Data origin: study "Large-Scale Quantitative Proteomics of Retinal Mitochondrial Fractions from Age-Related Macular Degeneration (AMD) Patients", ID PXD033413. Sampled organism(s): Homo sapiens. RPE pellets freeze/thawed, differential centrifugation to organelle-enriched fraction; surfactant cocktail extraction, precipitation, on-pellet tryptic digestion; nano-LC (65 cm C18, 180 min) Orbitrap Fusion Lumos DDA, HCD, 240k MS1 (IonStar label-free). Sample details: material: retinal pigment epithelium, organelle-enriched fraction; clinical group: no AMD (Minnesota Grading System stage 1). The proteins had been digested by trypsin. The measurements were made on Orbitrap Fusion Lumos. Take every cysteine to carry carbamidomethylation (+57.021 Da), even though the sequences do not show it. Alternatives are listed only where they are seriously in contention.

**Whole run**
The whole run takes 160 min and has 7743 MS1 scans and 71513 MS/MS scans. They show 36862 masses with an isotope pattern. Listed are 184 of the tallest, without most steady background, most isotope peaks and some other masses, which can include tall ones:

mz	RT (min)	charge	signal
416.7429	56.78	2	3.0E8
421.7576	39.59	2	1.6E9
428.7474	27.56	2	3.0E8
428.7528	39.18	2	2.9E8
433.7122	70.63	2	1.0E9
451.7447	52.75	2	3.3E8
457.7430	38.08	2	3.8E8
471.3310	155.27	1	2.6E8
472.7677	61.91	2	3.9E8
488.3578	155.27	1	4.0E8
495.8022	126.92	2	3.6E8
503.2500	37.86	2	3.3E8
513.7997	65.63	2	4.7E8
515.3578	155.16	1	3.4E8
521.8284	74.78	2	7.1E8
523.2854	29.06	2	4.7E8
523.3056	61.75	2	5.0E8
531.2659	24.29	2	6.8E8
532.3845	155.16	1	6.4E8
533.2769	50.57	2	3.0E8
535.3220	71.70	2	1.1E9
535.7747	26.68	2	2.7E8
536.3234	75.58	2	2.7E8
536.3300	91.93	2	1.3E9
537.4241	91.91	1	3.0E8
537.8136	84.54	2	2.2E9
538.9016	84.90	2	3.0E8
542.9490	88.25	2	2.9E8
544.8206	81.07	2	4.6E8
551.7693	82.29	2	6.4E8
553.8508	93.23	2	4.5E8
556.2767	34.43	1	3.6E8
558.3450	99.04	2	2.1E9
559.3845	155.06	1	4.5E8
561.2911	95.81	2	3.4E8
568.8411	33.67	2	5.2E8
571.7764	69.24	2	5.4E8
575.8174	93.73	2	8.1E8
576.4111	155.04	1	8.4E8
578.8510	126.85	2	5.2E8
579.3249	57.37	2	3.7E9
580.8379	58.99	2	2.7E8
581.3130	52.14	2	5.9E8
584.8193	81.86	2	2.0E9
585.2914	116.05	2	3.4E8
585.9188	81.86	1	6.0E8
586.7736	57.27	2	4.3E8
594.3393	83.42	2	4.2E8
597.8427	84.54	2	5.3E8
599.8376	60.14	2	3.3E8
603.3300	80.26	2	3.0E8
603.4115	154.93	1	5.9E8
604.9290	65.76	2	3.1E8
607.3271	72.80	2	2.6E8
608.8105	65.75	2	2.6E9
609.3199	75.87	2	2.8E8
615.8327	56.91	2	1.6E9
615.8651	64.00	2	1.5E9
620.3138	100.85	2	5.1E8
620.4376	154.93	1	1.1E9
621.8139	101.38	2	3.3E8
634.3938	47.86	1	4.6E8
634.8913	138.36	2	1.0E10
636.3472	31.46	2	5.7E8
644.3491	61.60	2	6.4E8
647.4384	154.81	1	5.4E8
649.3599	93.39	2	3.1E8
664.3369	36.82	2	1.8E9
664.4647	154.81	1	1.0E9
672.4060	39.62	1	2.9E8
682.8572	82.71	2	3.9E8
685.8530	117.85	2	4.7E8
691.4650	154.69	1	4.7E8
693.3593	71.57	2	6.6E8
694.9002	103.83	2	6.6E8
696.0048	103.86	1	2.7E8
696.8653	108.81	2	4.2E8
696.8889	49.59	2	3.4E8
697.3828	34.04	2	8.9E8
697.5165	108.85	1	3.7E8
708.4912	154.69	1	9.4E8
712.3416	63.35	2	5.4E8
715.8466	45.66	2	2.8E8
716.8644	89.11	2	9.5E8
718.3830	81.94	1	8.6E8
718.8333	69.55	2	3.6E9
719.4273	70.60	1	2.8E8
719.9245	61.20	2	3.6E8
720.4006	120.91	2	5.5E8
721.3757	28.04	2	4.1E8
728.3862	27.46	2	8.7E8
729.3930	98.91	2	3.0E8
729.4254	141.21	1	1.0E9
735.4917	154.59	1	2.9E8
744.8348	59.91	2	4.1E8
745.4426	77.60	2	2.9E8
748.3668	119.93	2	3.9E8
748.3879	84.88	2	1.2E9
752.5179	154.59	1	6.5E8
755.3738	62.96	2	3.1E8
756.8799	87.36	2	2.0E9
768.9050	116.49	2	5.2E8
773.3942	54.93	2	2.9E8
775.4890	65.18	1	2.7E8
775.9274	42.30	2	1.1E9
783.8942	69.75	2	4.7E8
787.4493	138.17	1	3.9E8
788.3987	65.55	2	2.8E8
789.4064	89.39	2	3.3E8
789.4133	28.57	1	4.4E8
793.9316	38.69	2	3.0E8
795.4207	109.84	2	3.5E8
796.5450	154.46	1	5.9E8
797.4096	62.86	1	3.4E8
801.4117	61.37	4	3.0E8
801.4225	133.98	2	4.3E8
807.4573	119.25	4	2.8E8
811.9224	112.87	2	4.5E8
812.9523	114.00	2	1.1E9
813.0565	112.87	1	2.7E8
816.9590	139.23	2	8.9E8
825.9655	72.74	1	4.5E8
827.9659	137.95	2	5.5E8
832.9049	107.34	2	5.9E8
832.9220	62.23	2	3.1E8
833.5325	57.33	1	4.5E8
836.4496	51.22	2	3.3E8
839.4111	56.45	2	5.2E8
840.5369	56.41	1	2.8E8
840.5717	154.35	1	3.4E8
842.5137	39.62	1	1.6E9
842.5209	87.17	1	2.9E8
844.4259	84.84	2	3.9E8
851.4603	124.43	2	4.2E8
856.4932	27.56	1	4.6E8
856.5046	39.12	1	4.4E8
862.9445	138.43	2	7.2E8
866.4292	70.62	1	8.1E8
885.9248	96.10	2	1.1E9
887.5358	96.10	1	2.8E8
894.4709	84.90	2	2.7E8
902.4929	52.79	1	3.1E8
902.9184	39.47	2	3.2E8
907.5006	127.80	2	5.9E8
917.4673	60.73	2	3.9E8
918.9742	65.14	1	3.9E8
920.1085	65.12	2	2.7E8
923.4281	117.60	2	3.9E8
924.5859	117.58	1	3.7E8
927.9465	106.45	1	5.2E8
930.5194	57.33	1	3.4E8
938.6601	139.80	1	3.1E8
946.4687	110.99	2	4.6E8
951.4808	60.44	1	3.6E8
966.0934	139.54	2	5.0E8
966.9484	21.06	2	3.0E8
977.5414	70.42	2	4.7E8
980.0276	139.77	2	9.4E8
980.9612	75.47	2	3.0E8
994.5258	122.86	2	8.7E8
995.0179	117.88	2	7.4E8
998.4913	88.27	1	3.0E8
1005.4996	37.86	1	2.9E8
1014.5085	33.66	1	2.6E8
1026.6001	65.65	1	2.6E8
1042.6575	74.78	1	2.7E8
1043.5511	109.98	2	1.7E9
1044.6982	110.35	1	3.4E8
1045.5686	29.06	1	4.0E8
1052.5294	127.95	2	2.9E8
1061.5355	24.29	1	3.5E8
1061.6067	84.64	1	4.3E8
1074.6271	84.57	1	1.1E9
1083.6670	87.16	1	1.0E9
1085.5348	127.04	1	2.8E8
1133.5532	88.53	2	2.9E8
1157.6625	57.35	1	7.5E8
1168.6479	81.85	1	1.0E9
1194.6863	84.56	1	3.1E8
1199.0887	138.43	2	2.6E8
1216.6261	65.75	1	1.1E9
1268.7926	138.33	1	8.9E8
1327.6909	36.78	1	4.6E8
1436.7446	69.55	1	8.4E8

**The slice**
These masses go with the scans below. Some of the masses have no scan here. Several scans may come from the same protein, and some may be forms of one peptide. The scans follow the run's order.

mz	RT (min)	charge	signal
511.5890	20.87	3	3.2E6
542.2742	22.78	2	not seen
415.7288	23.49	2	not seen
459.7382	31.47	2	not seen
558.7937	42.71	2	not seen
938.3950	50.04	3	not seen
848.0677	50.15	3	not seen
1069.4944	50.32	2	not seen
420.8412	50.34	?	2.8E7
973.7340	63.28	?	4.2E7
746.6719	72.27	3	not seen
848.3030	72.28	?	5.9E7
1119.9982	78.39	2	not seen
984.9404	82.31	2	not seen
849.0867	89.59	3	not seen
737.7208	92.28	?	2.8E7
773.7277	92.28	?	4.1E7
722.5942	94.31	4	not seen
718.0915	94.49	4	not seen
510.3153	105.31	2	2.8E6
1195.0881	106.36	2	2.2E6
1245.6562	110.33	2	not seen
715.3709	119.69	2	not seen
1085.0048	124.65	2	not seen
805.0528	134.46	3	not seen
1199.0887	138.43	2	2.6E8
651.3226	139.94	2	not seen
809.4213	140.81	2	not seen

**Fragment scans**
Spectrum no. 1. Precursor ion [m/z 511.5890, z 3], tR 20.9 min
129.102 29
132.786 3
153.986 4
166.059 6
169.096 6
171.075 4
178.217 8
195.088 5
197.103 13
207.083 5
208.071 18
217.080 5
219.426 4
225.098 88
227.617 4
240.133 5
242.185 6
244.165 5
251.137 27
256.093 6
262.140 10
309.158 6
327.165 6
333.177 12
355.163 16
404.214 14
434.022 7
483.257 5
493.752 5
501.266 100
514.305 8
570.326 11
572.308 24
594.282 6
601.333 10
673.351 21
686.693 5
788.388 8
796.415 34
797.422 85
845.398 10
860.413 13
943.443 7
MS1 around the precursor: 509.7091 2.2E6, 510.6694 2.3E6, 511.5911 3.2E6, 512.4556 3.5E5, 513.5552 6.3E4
Proposed peptide: LKGSGASSGDTAPAADK - 99%
From: Alpha-1,2-mannosyltransferase ALG9 (ALG9, Q9H6U8)
Labelled peaks: y1-H2O+ = 129.102 | int(AP) = 169.096 | int(DT) = 217.080 | int(APA) = 240.133 | b2+ = 242.185 | y5++ = 251.137 | y2+ = 262.140 | y3+ = 333.177 | int(PAAD) = 355.163 | y4+ = 404.214 | y5-H2O+ = 483.257 | y5+ = 501.266 | b6+ = 514.305 | y6+ = 572.308 | b7+ = 601.333 | y7+ = 673.351 | y8+ = 788.388 | y9+ = 845.398 | b10+ = 860.413 | b11-H2O+ = 943.443

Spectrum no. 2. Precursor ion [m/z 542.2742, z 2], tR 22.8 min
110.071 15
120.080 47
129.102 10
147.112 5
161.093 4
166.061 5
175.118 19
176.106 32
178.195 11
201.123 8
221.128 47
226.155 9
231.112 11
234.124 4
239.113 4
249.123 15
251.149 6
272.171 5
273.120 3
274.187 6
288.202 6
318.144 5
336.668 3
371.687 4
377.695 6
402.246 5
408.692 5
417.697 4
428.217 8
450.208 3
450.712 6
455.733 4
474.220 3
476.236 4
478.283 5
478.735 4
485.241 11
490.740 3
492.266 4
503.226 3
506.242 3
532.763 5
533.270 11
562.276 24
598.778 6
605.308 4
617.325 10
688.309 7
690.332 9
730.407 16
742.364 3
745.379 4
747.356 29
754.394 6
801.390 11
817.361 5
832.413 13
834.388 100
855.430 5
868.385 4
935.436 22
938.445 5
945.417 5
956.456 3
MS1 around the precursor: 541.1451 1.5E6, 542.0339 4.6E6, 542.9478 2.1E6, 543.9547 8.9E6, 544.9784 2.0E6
Proposed peptide: EVTHAEEIR - 90%
From: Oxysterol-binding protein-related protein 1 (OSBPL1A, Q9BXW6)
Labelled peaks: immonium H = 110.071 | y1+ = 175.118 | a2+ = 201.123 | y2+ = 288.202 | y6++ = 377.695 | y7++ = 428.217 | p-H2O++ = 533.270 | y5+ = 617.325 | y7+ = 855.430

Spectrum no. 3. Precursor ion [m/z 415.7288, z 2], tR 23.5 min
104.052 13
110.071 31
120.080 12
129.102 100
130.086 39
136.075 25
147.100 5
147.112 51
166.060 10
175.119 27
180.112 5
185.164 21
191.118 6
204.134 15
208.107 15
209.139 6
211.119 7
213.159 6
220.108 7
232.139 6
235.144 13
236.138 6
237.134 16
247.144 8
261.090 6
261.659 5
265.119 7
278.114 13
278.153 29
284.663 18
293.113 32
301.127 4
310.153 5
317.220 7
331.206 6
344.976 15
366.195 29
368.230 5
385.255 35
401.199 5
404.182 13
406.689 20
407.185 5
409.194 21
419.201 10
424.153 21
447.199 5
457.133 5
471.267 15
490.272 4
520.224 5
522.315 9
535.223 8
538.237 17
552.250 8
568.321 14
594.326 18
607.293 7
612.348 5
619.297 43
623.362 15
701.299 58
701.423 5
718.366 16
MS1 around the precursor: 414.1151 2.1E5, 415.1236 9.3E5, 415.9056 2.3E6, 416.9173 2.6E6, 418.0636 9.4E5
Proposed peptide: VHYNIGK - 99%
From: Protein O-mannosyl-transferase TMTC4 (TMTC4, Q5T4D3)
Labelled peaks: immonium H = 110.071 | y1-H2O+ = 129.102 | y1-NH3+ = 130.086 | immonium Y = 136.075 | y1+ = 147.112 | y2+ = 204.134 | a2+ = 209.139 | b2+ = 237.134 | y3+ = 317.220 | y6++ = 366.195 | y5+ = 594.326

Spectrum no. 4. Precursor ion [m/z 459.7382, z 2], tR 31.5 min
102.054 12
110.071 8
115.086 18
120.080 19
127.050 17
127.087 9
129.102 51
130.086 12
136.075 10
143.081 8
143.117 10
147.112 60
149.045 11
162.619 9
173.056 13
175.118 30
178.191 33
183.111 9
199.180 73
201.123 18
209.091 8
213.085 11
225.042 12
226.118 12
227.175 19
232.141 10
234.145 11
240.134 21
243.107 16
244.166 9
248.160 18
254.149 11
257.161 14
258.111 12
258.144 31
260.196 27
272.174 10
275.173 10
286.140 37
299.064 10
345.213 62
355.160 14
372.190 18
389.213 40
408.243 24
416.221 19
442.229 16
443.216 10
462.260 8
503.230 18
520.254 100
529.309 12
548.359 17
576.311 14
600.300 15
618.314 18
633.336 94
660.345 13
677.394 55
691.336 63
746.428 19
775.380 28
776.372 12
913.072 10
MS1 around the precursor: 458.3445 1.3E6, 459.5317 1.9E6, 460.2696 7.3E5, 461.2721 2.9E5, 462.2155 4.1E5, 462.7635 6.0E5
Proposed peptide: GDILMNQK - 99%
From: Protein O-mannosyl-transferase TMTC3 (TMTC3, Q6ZXV5)
Labelled peaks: y1-H2O+ = 129.102 | y1-NH3+ = 130.086 | y1+ = 147.112 | b2+ = 173.056 | y2-H2O+ = 257.161 | a3+ = 258.144 | y2+ = 275.173 | b3+ = 286.140 | y3-NH3+ = 372.190 | y3+ = 389.213 | y4-NH3+ = 503.230 | y4+ = 520.254 | y5+ = 633.336 | y6+ = 746.428

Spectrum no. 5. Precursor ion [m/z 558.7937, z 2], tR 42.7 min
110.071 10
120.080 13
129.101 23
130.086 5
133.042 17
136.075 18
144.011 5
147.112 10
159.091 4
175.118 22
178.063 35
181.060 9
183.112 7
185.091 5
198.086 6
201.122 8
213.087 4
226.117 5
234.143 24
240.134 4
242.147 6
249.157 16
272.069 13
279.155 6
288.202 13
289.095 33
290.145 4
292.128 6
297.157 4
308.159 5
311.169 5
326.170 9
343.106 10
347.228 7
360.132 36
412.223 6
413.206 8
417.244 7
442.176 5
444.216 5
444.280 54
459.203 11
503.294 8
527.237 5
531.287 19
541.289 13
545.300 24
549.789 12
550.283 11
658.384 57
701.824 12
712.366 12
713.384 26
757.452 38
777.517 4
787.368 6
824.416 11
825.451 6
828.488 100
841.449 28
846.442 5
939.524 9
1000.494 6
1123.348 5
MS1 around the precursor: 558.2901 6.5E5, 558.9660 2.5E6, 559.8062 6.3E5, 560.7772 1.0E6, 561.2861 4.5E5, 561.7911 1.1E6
Proposed peptide: CQAVIQELR - 99%
From: Cx9C motif-containing protein 4 (CMC4, P56277)
Labelled peaks: a1+ = 133.042 | y1+ = 175.118 | int(IQ) = 242.147 | b2-NH3+ = 272.069 | y2+ = 288.202 | b2+ = 289.095 | b3-NH3+ = 343.106 | b3+ = 360.132 | y3+ = 417.244 | b4-NH3+ = 442.176 | b4+ = 459.203 | y4+ = 545.300 | p-H2O++ = 549.789 | p-NH3++ = 550.283 | y5+ = 658.384 | y6+ = 757.452 | y7+ = 828.488 | y8-NH3+ = 939.524

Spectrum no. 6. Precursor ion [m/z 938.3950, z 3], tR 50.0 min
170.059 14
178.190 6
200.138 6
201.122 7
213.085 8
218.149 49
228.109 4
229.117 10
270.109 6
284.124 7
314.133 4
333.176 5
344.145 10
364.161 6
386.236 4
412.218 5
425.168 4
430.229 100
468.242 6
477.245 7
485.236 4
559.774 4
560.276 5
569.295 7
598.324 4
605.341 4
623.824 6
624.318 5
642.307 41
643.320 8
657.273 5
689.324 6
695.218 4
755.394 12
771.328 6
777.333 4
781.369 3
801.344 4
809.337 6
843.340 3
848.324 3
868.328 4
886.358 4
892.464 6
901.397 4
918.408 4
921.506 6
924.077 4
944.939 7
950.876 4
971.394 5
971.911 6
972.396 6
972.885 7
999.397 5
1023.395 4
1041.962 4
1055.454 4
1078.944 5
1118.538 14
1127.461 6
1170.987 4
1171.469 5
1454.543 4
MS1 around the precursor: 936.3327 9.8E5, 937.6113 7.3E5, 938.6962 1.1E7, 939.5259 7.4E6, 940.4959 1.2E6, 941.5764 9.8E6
Proposed peptide: IDDPTDSKPEDWDKPEHIPDPDAK with an iron(III) ion in place of three protons (+52.911 Da); the site is not settled - 90%
From: Calreticulin (CALR, P27797)
Labelled peaks: y2-H2O+ = 200.138 | a2+ = 201.122 | int(DP) = 213.085 | y2+ = 218.149 | b2+ = 229.117 | int(PDA) = 284.124 | int(DPT) = 314.133 | y3+ = 333.176 | b3+ = 344.145 | int(PEH) = 364.161 | y4-H2O+ = 412.218 | int(PDPD) = 425.168 | y4+ = 430.229 | int(PEHI) = 477.245 | b9++ = 485.236 | y10++ = 559.774 | y10++ M+1 = 560.276 | y11++ = 623.824 | y6+ = 642.307 | b6+ = 657.273 | int(PEHIPD) = 689.324 | y7+ = 755.394 | b14++ = 848.324 | y8+ = 892.464 | y16++ = 971.394 | y18++ = 1078.944 | y10+ = 1118.538 | y19-H2O++ = 1127.461

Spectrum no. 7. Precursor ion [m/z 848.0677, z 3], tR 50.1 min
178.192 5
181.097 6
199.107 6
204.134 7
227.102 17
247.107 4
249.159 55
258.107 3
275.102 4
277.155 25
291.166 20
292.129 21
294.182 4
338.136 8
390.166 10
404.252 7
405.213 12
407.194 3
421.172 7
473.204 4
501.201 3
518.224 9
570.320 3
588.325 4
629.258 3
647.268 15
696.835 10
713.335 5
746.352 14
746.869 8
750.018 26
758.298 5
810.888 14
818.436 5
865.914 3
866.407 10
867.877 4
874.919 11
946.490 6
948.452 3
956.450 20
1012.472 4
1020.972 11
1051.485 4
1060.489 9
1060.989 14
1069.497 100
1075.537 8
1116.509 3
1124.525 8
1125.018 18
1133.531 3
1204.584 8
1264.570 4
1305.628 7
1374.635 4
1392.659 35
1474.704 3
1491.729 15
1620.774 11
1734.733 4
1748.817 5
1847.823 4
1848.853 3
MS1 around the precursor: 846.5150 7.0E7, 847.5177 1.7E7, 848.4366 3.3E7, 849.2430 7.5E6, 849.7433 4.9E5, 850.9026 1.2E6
Proposed peptide: LYQPEYQEVSTEEQREEISGK - 99%
From: Hypoxia up-regulated protein 1 (HYOU1, Q9Y4L1)
Labelled peaks: int(PE-CO) = 199.107 | y2+ = 204.134 | int(PE) = 227.102 | a2+ = 249.159 | int(QE) = 258.107 | b2+ = 277.155 | y3+ = 291.166 | int(YQ) = 292.129 | int(PEY) = 390.166 | y4+ = 404.252 | b3+ = 405.213 | int(EYQ) = 421.172 | int(YQPE) = 518.224 | int(PEYQE) = 647.268 | y12++ = 696.835 | y18+++ = 713.335 | y14++ = 810.888 | y7+ = 818.436 | y15-H2O++ = 865.914 | y15-NH3++ = 866.407 | y15++ = 874.919 | y8+ = 946.490 | y16++ = 956.450 | y17++ = 1020.972 | y18-H2O++ = 1060.489 | y18-H2O++ M+1 = 1060.989 | y18++ = 1069.497 | y9+ = 1075.537 | y19-H2O++ = 1124.525 | y19-NH3++ = 1125.018 | y19++ = 1133.531 | y10+ = 1204.584 | y11+ = 1305.628 | y12+ = 1392.659 | y13-NH3+ = 1474.704 | y13+ = 1491.729 | y14+ = 1620.774 | y15+ = 1748.817

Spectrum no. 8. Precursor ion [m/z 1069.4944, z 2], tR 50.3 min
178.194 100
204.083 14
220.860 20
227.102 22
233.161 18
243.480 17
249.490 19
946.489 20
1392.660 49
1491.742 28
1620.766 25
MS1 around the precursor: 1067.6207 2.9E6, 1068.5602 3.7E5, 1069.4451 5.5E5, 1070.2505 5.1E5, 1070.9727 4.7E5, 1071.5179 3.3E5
Against scan 7, this peptide measures about 404.21 Da lighter. Recurring here: scan 7's y8+, y12+, y13+ and y14+.
Proposed peptide: PEYQEVSTEEQREEISGK - 90%
From: Hypoxia up-regulated protein 1 (HYOU1, Q9Y4L1)
Labelled peaks: b2+ = 227.102 | y8+ = 946.489 | y12+ = 1392.660 | y13+ = 1491.742 | y14+ = 1620.766

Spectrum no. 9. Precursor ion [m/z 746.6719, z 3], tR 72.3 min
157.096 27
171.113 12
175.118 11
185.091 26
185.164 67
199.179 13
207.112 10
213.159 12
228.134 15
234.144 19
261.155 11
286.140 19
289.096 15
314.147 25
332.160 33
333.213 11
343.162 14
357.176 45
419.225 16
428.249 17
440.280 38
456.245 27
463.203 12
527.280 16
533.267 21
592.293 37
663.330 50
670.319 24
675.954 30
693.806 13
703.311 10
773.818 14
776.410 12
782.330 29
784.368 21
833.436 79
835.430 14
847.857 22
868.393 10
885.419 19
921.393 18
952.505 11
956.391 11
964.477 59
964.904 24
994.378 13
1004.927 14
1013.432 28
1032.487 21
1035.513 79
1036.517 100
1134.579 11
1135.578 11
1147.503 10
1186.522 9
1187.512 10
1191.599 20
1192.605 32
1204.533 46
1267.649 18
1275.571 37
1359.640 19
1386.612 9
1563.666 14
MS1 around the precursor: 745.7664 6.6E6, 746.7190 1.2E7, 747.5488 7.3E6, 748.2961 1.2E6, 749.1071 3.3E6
Proposed peptide: VIPSFMCQAGDFTNHNGTGGK - 99%
From: Peptidyl-prolyl cis-trans isomerase F, mitochondrial (PPIF, P30405)
Labelled peaks: a2+ = 185.164 | b2+ = 213.159 | y3+ = 261.155 | int(PSF-H2O) = 314.147 | int(PSF) = 332.160 | y5+ = 419.225 | int(PSFM) = 463.203 | y6+ = 533.267 | y7+ = 670.319 | y19+++ = 675.954 | y14-NH3++ = 693.806 | y15-NH3++ = 773.818 | y15++ = 782.330 | y8+ = 784.368 | y16++ = 847.857 | y9-NH3+ = 868.393 | y9+ = 885.419 | y17++ = 921.393 | y18-NH3++ = 956.391 | y18++ = 964.904 | y19-NH3++ = 1004.927 | y19++ = 1013.432 | y10+ = 1032.487 | y11+ = 1147.503 | y12-H2O+ = 1186.522 | y12-NH3+ = 1187.512 | y12+ = 1204.533 | y13+ = 1275.571 | y14-NH3+ = 1386.612 | y15+ = 1563.666
Looks chimeric with: ADIGVAMGIAGSDVSK (2+, m/z 745.88): y2+ = 234.144 | y3+ = 333.213 | b4+ = 357.176 | b5+ = 456.245 | b6+ = 527.280 | y6+ = 592.293 | y7+ = 663.330 | y8+ = 776.410 | y9+ = 833.436 | y10+ = 964.477 | y11+ = 1035.513 | y12+ = 1134.579 | y13+ = 1191.599

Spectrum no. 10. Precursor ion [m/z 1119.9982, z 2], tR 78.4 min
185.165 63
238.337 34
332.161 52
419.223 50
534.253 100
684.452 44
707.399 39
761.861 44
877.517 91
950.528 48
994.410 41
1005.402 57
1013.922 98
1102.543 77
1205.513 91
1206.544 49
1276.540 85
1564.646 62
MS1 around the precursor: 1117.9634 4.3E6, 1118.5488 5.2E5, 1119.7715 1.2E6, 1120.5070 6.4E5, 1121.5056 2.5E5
Compared with scan 9, the neutral mass is about 0.99 Da heavier. The peaks in common include that scan's y5+. Moved by the same mass, divided by the ion's charge: scan 9's y6+ to 534.253, y12+ to 1205.513, y13+ to 1276.540, y15+ to 1564.646, y19++ to 1013.922.
Proposed peptide: VIPSFMCQAGDFTNHN(deam)GTGGK - 90%
From: Peptidyl-prolyl cis-trans isomerase F, mitochondrial (PPIF, P30405)
Labelled peaks: a2+ = 185.165 | int(PSF) = 332.161 | y5+ = 419.223 | y6+ = 534.253 | y19-NH3++ = 1005.402 | y19++ = 1013.922 | y12+ = 1205.513 | b11+ = 1206.544 | y13+ = 1276.540 | y15+ = 1564.646

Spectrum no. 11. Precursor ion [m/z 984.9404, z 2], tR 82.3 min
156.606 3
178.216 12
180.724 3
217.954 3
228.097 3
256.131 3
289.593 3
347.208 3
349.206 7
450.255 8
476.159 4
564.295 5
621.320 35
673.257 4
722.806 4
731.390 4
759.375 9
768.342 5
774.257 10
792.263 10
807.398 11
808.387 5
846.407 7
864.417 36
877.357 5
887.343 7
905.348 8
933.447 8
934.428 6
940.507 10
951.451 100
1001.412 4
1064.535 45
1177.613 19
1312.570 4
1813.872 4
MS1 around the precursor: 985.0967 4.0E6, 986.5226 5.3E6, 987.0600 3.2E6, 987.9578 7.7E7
Proposed peptide: not identified

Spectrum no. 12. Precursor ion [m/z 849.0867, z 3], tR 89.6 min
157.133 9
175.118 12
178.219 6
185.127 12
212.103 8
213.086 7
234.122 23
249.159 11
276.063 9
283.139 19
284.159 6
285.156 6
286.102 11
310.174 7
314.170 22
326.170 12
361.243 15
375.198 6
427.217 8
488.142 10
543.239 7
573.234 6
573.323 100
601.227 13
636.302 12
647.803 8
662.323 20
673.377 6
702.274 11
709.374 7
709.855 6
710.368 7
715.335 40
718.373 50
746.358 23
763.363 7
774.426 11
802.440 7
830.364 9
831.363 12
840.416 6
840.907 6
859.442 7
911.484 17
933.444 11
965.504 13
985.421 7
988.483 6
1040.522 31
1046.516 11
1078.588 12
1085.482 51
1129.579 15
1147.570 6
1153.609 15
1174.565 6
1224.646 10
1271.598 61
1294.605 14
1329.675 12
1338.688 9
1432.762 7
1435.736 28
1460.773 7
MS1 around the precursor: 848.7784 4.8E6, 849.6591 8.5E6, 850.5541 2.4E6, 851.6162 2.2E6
Proposed peptide: RYDVGAPSSITISLPGTDPQDAER - 90%
From: Transmembrane protein 115 (TMEM115, Q12893)
Labelled peaks: y1+ = 175.118 | y3+ = 375.198 | y10++ = 543.239 | b6+ = 662.323 | y6+ = 715.335 | y7+ = 830.364 | b9+ = 933.444 | b10+ = 1046.516 | y10+ = 1085.482 | b11+ = 1147.570 | b13-H2O+ = 1329.675 | b14+ = 1460.773

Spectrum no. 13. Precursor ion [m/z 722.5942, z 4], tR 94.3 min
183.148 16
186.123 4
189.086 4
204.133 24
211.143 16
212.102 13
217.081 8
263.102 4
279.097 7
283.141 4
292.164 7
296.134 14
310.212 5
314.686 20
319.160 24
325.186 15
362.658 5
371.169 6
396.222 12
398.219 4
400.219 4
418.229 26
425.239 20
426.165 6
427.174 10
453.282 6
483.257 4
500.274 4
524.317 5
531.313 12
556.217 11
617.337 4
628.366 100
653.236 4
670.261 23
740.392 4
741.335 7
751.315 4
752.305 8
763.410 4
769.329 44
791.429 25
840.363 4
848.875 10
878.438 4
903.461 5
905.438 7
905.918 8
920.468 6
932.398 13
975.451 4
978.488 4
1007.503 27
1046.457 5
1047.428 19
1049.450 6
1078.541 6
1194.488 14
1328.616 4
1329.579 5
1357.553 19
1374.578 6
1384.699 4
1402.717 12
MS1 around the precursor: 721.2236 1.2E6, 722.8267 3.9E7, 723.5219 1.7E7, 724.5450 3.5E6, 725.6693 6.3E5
Proposed peptide: GTHMENVYDFYKPNLASEYPIVDGK - 99%
From: Hydroxymethylglutaryl-CoA synthase, mitochondrial (HMGCS2, P54868)
Labelled peaks: int(PI-CO) = 183.148 | y2-H2O+ = 186.123 | int(SE-CO) = 189.086 | y2+ = 204.133 | int(PI) = 211.143 | int(PN) = 212.102 | int(SE) = 217.081 | int(DF) = 263.102 | int(YD) = 279.097 | int(YK) = 292.164 | b3+ = 296.134 | int(PIV) = 310.212 | y6++ = 314.686 | y3+ = 319.160 | int(PNL) = 325.186 | y7++ = 396.222 | y4-H2O+ = 400.219 | y4+ = 418.229 | int(PIVD) = 425.239 | int(YDF) = 426.165 | b4+ = 427.174 | int(KPNL) = 453.282 | int(PNLAS) = 483.257 | y5+ = 531.313 | b5+ = 556.217 | y6+ = 628.366 | b6-NH3+ = 653.236 | b6+ = 670.261 | a7+ = 741.335 | b7-H2O+ = 751.315 | b7-NH3+ = 752.305 | b7+ = 769.329 | y7+ = 791.429 | b14-NH3++ = 840.363 | b14++ = 848.875 | y8+ = 920.468 | b8+ = 932.398 | b17-H2O++ = 975.451 | y17++ = 978.488 | y9+ = 1007.503 | b9+ = 1047.428 | y10+ = 1078.541 | b10+ = 1194.488 | b11+ = 1357.553 | y13-H2O+ = 1384.699 | y13+ = 1402.717

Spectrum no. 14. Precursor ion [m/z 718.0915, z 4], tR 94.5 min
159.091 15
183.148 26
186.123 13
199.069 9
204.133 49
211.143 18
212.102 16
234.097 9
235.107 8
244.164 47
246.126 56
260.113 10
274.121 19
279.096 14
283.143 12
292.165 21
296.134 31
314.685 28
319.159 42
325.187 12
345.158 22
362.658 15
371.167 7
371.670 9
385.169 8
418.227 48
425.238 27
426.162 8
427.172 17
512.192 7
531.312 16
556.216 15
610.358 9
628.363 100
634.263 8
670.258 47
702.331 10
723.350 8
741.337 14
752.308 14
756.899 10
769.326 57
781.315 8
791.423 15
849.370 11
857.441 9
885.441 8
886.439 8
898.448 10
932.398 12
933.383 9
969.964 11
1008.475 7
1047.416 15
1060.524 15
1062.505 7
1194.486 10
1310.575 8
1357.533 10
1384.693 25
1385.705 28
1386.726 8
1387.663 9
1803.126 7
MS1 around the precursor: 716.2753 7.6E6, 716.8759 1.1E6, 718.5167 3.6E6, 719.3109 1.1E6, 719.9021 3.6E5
Against scan 13, the neutral mass is about 18.01 Da lighter. Recurring here: that scan's b11+, y2+, y3+, y4+, y5+, y6+, y6++ and y7+. Moved by the same mass: scan 13's y10+ to 1060.524, y13+ to 1384.693.
Proposed peptide: GTHMENVYDFYKPNLAS(-h2o)EYPIVDGK - 50%; alternatively GTHMENVYDFYKPNLASE(-h2o)YPIVDGK - 35%
From: Hydroxymethylglutaryl-CoA synthase, mitochondrial (HMGCS2, P54868)
Labelled peaks, assuming the first: int(PI-CO) = 183.148 | y2-H2O+ = 186.123 | int(S(-h2o)E) = 199.069 | y2+ = 204.133 | int(PI) = 211.143 | int(PN) = 212.102 | int(YD) = 279.096 | int(YK) = 292.165 | b3+ = 296.134 | y6++ = 314.685 | y3+ = 319.159 | int(PNL) = 325.187 | b7++ = 385.169 | y4+ = 418.227 | int(PIVD) = 425.238 | int(YDF) = 426.162 | b4+ = 427.172 | int(HMEN) = 512.192 | y5+ = 531.312 | b5+ = 556.216 | y6-H2O+ = 610.358 | y6+ = 628.363 | b6+ = 670.258 | y14++ = 756.899 | b7+ = 769.326 | y7+ = 791.423 | b9+ = 1047.416 | y10+ = 1060.524 | b10+ = 1194.486 | b11+ = 1357.533 | y13+ = 1384.693 | y13+ M+1 = 1385.705

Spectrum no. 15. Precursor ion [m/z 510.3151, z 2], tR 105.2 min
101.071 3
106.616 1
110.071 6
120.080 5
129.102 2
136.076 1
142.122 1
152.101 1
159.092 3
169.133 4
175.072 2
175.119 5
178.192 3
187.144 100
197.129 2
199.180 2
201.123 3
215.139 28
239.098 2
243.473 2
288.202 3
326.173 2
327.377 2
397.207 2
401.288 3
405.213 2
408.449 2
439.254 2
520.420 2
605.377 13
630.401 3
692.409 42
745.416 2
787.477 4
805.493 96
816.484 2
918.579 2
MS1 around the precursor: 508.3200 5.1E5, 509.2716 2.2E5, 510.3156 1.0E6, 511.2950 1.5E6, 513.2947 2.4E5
Proposed peptide: TILSGFIIR - 99%
From: H(+)/Cl(-) exchange transporter 4 (CLCN4, P51793) (or a close relative)
Labelled peaks: immonium F = 120.080 | y1+ = 175.119 | a2+ = 187.144 | b2-H2O+ = 197.129 | int(LS) = 201.123 | b2+ = 215.139 | y2+ = 288.202 | y3+ = 401.288 | int(LSGF) = 405.213 | y5+ = 605.377 | y6+ = 692.409 | y7-H2O+ = 787.477 | y7+ = 805.493 | y8+ = 918.579

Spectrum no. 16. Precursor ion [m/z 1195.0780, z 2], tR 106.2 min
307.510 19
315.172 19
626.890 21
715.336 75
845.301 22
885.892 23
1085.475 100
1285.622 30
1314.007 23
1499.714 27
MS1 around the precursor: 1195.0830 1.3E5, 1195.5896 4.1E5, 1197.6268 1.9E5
Proposed peptide: YDVGAPSSITISLPGTDPQDAER - 60%; alternatively other - 40%
From: Transmembrane protein 115 (TMEM115, Q12893), if the peptide is right
Labelled peaks: y6+ = 715.336 | y10+ = 1085.475 | y12+ = 1285.622 | y14+ = 1499.714

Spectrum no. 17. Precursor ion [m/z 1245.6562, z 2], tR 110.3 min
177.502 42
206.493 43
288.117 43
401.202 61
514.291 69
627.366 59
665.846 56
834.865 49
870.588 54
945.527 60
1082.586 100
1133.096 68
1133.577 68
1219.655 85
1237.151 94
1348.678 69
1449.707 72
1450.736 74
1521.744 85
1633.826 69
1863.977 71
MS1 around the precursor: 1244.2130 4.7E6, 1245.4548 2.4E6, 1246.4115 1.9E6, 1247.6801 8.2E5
Proposed peptide: ILSEALETLATEHHELEQSLVK - 90%
From: Oxysterol-binding protein-related protein 1 (OSBPL1A, Q9BXW6)
Labelled peaks: int(SEA) = 288.117 | int(LSEA) = 401.202 | b5+ = 514.291 | b6+ = 627.366 | y11-H2O++ = 665.846 | y8+ = 945.527 | y9+ = 1082.586 | y10+ = 1219.655 | p-NH3++ = 1237.151 | y11+ = 1348.678 | y12+ = 1449.707 | y14+ = 1633.826 | y16+ = 1863.977

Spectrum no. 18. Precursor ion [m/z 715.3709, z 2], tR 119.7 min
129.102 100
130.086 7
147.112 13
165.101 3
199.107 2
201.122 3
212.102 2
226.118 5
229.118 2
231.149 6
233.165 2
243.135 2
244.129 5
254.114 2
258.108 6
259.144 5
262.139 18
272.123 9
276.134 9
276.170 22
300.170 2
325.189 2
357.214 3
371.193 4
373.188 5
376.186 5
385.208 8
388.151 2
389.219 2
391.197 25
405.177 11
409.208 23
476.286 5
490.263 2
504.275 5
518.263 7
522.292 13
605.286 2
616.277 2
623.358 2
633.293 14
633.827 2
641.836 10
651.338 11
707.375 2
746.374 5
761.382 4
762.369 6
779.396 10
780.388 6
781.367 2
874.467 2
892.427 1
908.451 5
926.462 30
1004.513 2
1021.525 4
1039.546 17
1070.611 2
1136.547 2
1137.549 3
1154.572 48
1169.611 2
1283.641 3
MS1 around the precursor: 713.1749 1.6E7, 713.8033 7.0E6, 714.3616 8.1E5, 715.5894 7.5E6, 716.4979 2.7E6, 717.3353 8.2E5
Proposed peptide: FKDIFQEIFDK - 99%
From: Isocitrate dehydrogenase [NADP], mitochondrial (IDH2, P48735)
Labelled peaks: y1-H2O+ = 129.102 | y1-NH3+ = 130.086 | y1+ = 147.112 | int(DI-CO) = 201.122 | int(DI) = 229.118 | int(EI) = 243.135 | y2-H2O+ = 244.129 | int(QE) = 258.108 | b2-NH3+ = 259.144 | y2+ = 262.139 | int(FQ) = 276.134 | b2+ = 276.170 | int(KDI) = 357.214 | int(QEI) = 371.193 | b3-H2O+ = 373.188 | int(DIF) = 376.186 | int(IFQ) = 389.219 | b3+ = 391.197 | int(FQE) = 405.177 | y3+ = 409.208 | int(IFQE) = 518.263 | y4+ = 522.292 | y10++ = 641.836 | y6-H2O+ = 761.382 | b7+ = 908.451 | y7+ = 926.462 | b8-NH3+ = 1004.513 | b8+ = 1021.525 | y8+ = 1039.546 | y9-NH3+ = 1137.549 | y9+ = 1154.572 | b10+ = 1283.641

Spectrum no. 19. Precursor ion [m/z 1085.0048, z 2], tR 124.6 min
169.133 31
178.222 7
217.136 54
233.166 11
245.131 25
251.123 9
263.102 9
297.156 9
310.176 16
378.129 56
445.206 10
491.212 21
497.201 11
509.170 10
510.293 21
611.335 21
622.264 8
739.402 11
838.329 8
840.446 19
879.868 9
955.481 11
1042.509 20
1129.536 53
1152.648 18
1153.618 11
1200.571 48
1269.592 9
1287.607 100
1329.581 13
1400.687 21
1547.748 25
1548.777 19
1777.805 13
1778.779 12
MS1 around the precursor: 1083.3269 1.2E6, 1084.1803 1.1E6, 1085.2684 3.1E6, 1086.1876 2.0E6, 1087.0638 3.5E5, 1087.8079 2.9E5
Proposed peptide: LMFN(deam)DFLSASSDTQTSLYK - 95%
From: Hydroxymethylglutaryl-CoA synthase, mitochondrial (HMGCS2, P54868)
Labelled peaks: a2+ = 217.136 | b2+ = 245.131 | int(FN(deam)) = 263.102 | y2+ = 310.176 | int(FN(deam)D) = 378.129 | int(N(deam)DFL) = 491.212 | int(MFN(deam)D) = 509.170 | y4+ = 510.293 | y5+ = 611.335 | b5+ = 622.264 | y6+ = 739.402 | y7+ = 840.446 | y8+ = 955.481 | y9+ = 1042.509 | y10+ = 1129.536 | y11+ = 1200.571 | y12-H2O+ = 1269.592 | y12+ = 1287.607 | b12+ = 1329.581 | y13+ = 1400.687 | y14+ = 1547.748 | y16+ = 1777.805

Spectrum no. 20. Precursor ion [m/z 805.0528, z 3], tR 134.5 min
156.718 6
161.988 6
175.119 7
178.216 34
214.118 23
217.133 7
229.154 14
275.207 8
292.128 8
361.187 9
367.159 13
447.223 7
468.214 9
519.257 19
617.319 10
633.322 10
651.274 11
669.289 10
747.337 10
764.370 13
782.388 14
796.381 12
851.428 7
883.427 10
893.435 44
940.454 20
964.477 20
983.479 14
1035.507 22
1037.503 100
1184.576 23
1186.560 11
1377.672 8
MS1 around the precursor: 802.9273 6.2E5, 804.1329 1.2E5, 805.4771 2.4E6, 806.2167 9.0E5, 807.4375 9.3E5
Proposed peptide: VNFSPPGDTNSLFPGTW(ox)YLER - 35%; alternatively other - 65%
From: Hydroxymethylglutaryl-CoA synthase, mitochondrial (HMGCS2, P54868), if the peptide is right
Labelled peaks: y1+ = 175.119 | b2+ = 214.118 | b3+ = 361.187 | int(PPGD) = 367.159 | y8++ = 519.257 | y5-H2O+ = 764.370 | y5+ = 782.388 | y6+ = 883.427 | y7+ = 940.454 | y17++ = 983.479 | y8+ = 1037.503 | y9+ = 1184.576

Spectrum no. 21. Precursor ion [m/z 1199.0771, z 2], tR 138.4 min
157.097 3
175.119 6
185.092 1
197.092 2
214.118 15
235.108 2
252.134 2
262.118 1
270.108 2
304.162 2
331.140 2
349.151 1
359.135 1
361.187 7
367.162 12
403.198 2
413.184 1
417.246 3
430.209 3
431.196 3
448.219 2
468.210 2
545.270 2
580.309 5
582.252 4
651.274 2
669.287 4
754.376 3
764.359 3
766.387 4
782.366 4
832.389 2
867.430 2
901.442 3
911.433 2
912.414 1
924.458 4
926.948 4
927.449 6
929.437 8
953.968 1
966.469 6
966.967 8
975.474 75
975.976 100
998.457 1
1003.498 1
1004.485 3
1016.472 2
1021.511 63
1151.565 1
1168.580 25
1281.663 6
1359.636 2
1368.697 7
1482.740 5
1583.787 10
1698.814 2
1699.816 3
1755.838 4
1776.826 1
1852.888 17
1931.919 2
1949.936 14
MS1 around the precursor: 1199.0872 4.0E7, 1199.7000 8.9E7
Proposed peptide: VNFSPPGDTNSLFPGTWYLER - 99%
From: Hydroxymethylglutaryl-CoA synthase, mitochondrial (HMGCS2, P54868)
Labelled peaks: int(SP-CO) = 157.097 | y1+ = 175.119 | int(SP) = 185.092 | b2-NH3+ = 197.092 | b2+ = 214.118 | int(FS) = 235.108 | int(PPG) = 252.134 | int(NF) = 262.118 | int(PGD) = 270.108 | y2+ = 304.162 | int(NFS-H2O) = 331.140 | int(NFS) = 349.151 | b3+ = 361.187 | int(PPGD) = 367.162 | int(FPGT) = 403.198 | y3+ = 417.246 | b4-H2O+ = 430.209 | b4-NH3+ = 431.196 | b4+ = 448.219 | int(PPGDT) = 468.210 | b5+ = 545.270 | y4+ = 580.309 | int(PPGDTN) = 582.252 | y5+ = 766.387 | y6+ = 867.430 | y7+ = 924.458 | y16++ = 926.948 | y16++ M+1 = 927.449 | y17-H2O++ = 966.469 | y17-NH3++ = 966.967 | y17++ = 975.474 | y17++ M+1 = 975.976 | y8-H2O+ = 1003.498 | y8-NH3+ = 1004.485 | y8+ = 1021.511 | y9+ = 1168.580 | y10+ = 1281.663 | y11+ = 1368.697 | y12+ = 1482.740 | y13+ = 1583.787 | y14+ = 1698.814 | y14+ M+1 = 1699.816 | y15+ = 1755.838 | y16+ = 1852.888 | y17-H2O+ = 1931.919 | y17+ = 1949.936

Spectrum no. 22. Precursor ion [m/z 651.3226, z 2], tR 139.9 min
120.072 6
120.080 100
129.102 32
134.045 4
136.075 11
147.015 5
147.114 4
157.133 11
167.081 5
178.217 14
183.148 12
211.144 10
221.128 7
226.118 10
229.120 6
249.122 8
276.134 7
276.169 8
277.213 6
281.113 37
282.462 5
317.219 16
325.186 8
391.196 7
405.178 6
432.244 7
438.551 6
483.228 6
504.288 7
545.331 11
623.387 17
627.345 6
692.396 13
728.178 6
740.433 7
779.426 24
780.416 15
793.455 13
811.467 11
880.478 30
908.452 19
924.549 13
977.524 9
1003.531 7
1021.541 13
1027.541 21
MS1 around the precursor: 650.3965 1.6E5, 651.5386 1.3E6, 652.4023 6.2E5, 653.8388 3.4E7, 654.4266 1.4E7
Compared with scan 18, this peptide measures about 128.10 Da lighter. Recurring here: scan 18's b2+, b3+, b7+ and b8+. Shifted by that mass: scan 18's y2+ to 134.045 (y1+ here), y3+ to 281.113 (y2+ here).
Proposed peptide: FKDIFQEIFD - 99%
From: Isocitrate dehydrogenase [NADP], mitochondrial (IDH2, P48735)
Labelled peaks: immonium F = 120.080 | y1+ = 134.045 | b2+ = 276.169 | y2+ = 281.113 | b3+ = 391.196 | int(FQE) = 405.178 | b4+ = 504.288 | b7+ = 908.452 | b8-H2O+ = 1003.531 | b8+ = 1021.541

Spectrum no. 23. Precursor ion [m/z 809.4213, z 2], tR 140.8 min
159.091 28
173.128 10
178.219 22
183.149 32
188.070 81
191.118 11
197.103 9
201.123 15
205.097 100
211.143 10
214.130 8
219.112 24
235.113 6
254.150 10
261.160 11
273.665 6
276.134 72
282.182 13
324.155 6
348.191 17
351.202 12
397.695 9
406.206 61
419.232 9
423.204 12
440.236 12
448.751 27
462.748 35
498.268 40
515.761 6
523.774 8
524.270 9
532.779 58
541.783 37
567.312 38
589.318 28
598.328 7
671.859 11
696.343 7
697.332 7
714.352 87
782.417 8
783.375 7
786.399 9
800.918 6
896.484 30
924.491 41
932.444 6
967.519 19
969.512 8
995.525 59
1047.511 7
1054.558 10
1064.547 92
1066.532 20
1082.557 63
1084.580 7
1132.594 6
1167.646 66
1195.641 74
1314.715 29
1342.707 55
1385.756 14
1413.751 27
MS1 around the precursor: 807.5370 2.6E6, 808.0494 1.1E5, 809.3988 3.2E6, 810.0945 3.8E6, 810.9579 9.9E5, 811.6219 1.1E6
Proposed peptide: GRPTSTNPIASIFAW - 99%
From: Isocitrate dehydrogenase [NADP], mitochondrial (IDH2, P48735)
Labelled peaks: immonium W = 159.091 | int(SI-CO) = 173.128 | int(PI-CO) = 183.149 | int(FA-CO) = 191.118 | b2-NH3+ = 197.103 | int(SI) = 201.123 | y1+ = 205.097 | int(PI) = 211.143 | b2+ = 214.130 | int(FA) = 219.112 | int(IF) = 261.160 | y2+ = 276.134 | int(PIA) = 282.182 | int(SIF) = 348.191 | b8-NH3++ = 397.695 | b8++ = 406.206 | int(ASIF) = 419.232 | y3+ = 423.204 | b9++ = 462.748 | b10++ = 498.268 | b11-H2O++ = 532.779 | b11++ = 541.783 | b12-H2O++ = 589.318 | b12++ = 598.328 | b13++ = 671.859 | b7-H2O+ = 696.343 | b7-NH3+ = 697.332 | b7+ = 714.352 | b9+ = 924.491 | b10+ = 995.525 | a11+ = 1054.558 | b11-H2O+ = 1064.547 | b11+ = 1082.557 | a12+ = 1167.646 | b12+ = 1195.641 | a13+ = 1314.715 | b13+ = 1342.707 | a14+ = 1385.756 | b14+ = 1413.751

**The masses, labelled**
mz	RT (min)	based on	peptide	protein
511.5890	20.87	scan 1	LKGSGASSGDTAPAADK	ALG9
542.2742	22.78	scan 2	EVTHAEEIR	OSBPL1A
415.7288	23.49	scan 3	VHYNIGK	TMTC4
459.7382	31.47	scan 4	GDILMNQK	TMTC3
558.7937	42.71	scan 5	CQAVIQELR	CMC4
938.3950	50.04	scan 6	IDDPTDSKPEDWDKPEHIPDPDAK with an iron(III) ion in place of three protons (+52.911 Da) (unlocalised)	CALR
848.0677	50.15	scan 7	LYQPEYQEVSTEEQREEISGK	HYOU1
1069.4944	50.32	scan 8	PEYQEVSTEEQREEISGK	HYOU1
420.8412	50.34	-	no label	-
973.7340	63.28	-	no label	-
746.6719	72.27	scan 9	VIPSFMCQAGDFTNHNGTGGK	PPIF
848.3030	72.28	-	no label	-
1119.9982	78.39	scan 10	VIPSFMCQAGDFTNHN(deam)GTGGK	PPIF
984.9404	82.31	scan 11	no label	-
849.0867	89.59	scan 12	RYDVGAPSSITISLPGTDPQDAER	TMEM115
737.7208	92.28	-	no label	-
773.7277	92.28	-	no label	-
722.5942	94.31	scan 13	GTHMENVYDFYKPNLASEYPIVDGK	HMGCS2
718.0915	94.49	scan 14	GTHMENVYDFYKPNLAS(-h2o)EYPIVDGK (site uncertain)	HMGCS2
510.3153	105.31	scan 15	TILSGFIIR	CLCN4 (or a close relative)
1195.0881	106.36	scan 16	YDVGAPSSITISLPGTDPQDAER (uncertain)	TMEM115, if the peptide is right
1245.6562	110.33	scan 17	ILSEALETLATEHHELEQSLVK	OSBPL1A
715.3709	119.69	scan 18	FKDIFQEIFDK	IDH2
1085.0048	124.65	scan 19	LMFN(deam)DFLSASSDTQTSLYK	HMGCS2
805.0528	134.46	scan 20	VNFSPPGDTNSLFPGTW(ox)YLER (only a guess)	HMGCS2, if the peptide is right
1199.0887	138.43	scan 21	VNFSPPGDTNSLFPGTWYLER	HMGCS2
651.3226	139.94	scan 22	FKDIFQEIFD	IDH2
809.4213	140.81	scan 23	GRPTSTNPIASIFAW	IDH2

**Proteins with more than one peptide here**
- Scans 2 and 17: 2 peptides of Oxysterol-binding protein-related protein 1 (OSBPL1A, Q9BXW6). These scans cover residues 119-127 and 442-463 of its 950 residues.
- Scans 7 and 8: 2 peptides of Hypoxia up-regulated protein 1 (HYOU1, Q9Y4L1). These scans cover residues 754-774 of its 999 residues.
- Scans 13, 14, 19 and 21: 3 peptides of Hydroxymethylglutaryl-CoA synthase, mitochondrial (HMGCS2, P54868). These scans cover residues 232-256, 315-333 and 474-494 of its 508 residues. Scan 20 may belong here too.
- Scans 18, 22 and 23: 3 peptides of Isocitrate dehydrogenase [NADP], mitochondrial (IDH2, P48735). These scans cover residues 262-272 and 361-375 of its 452 residues.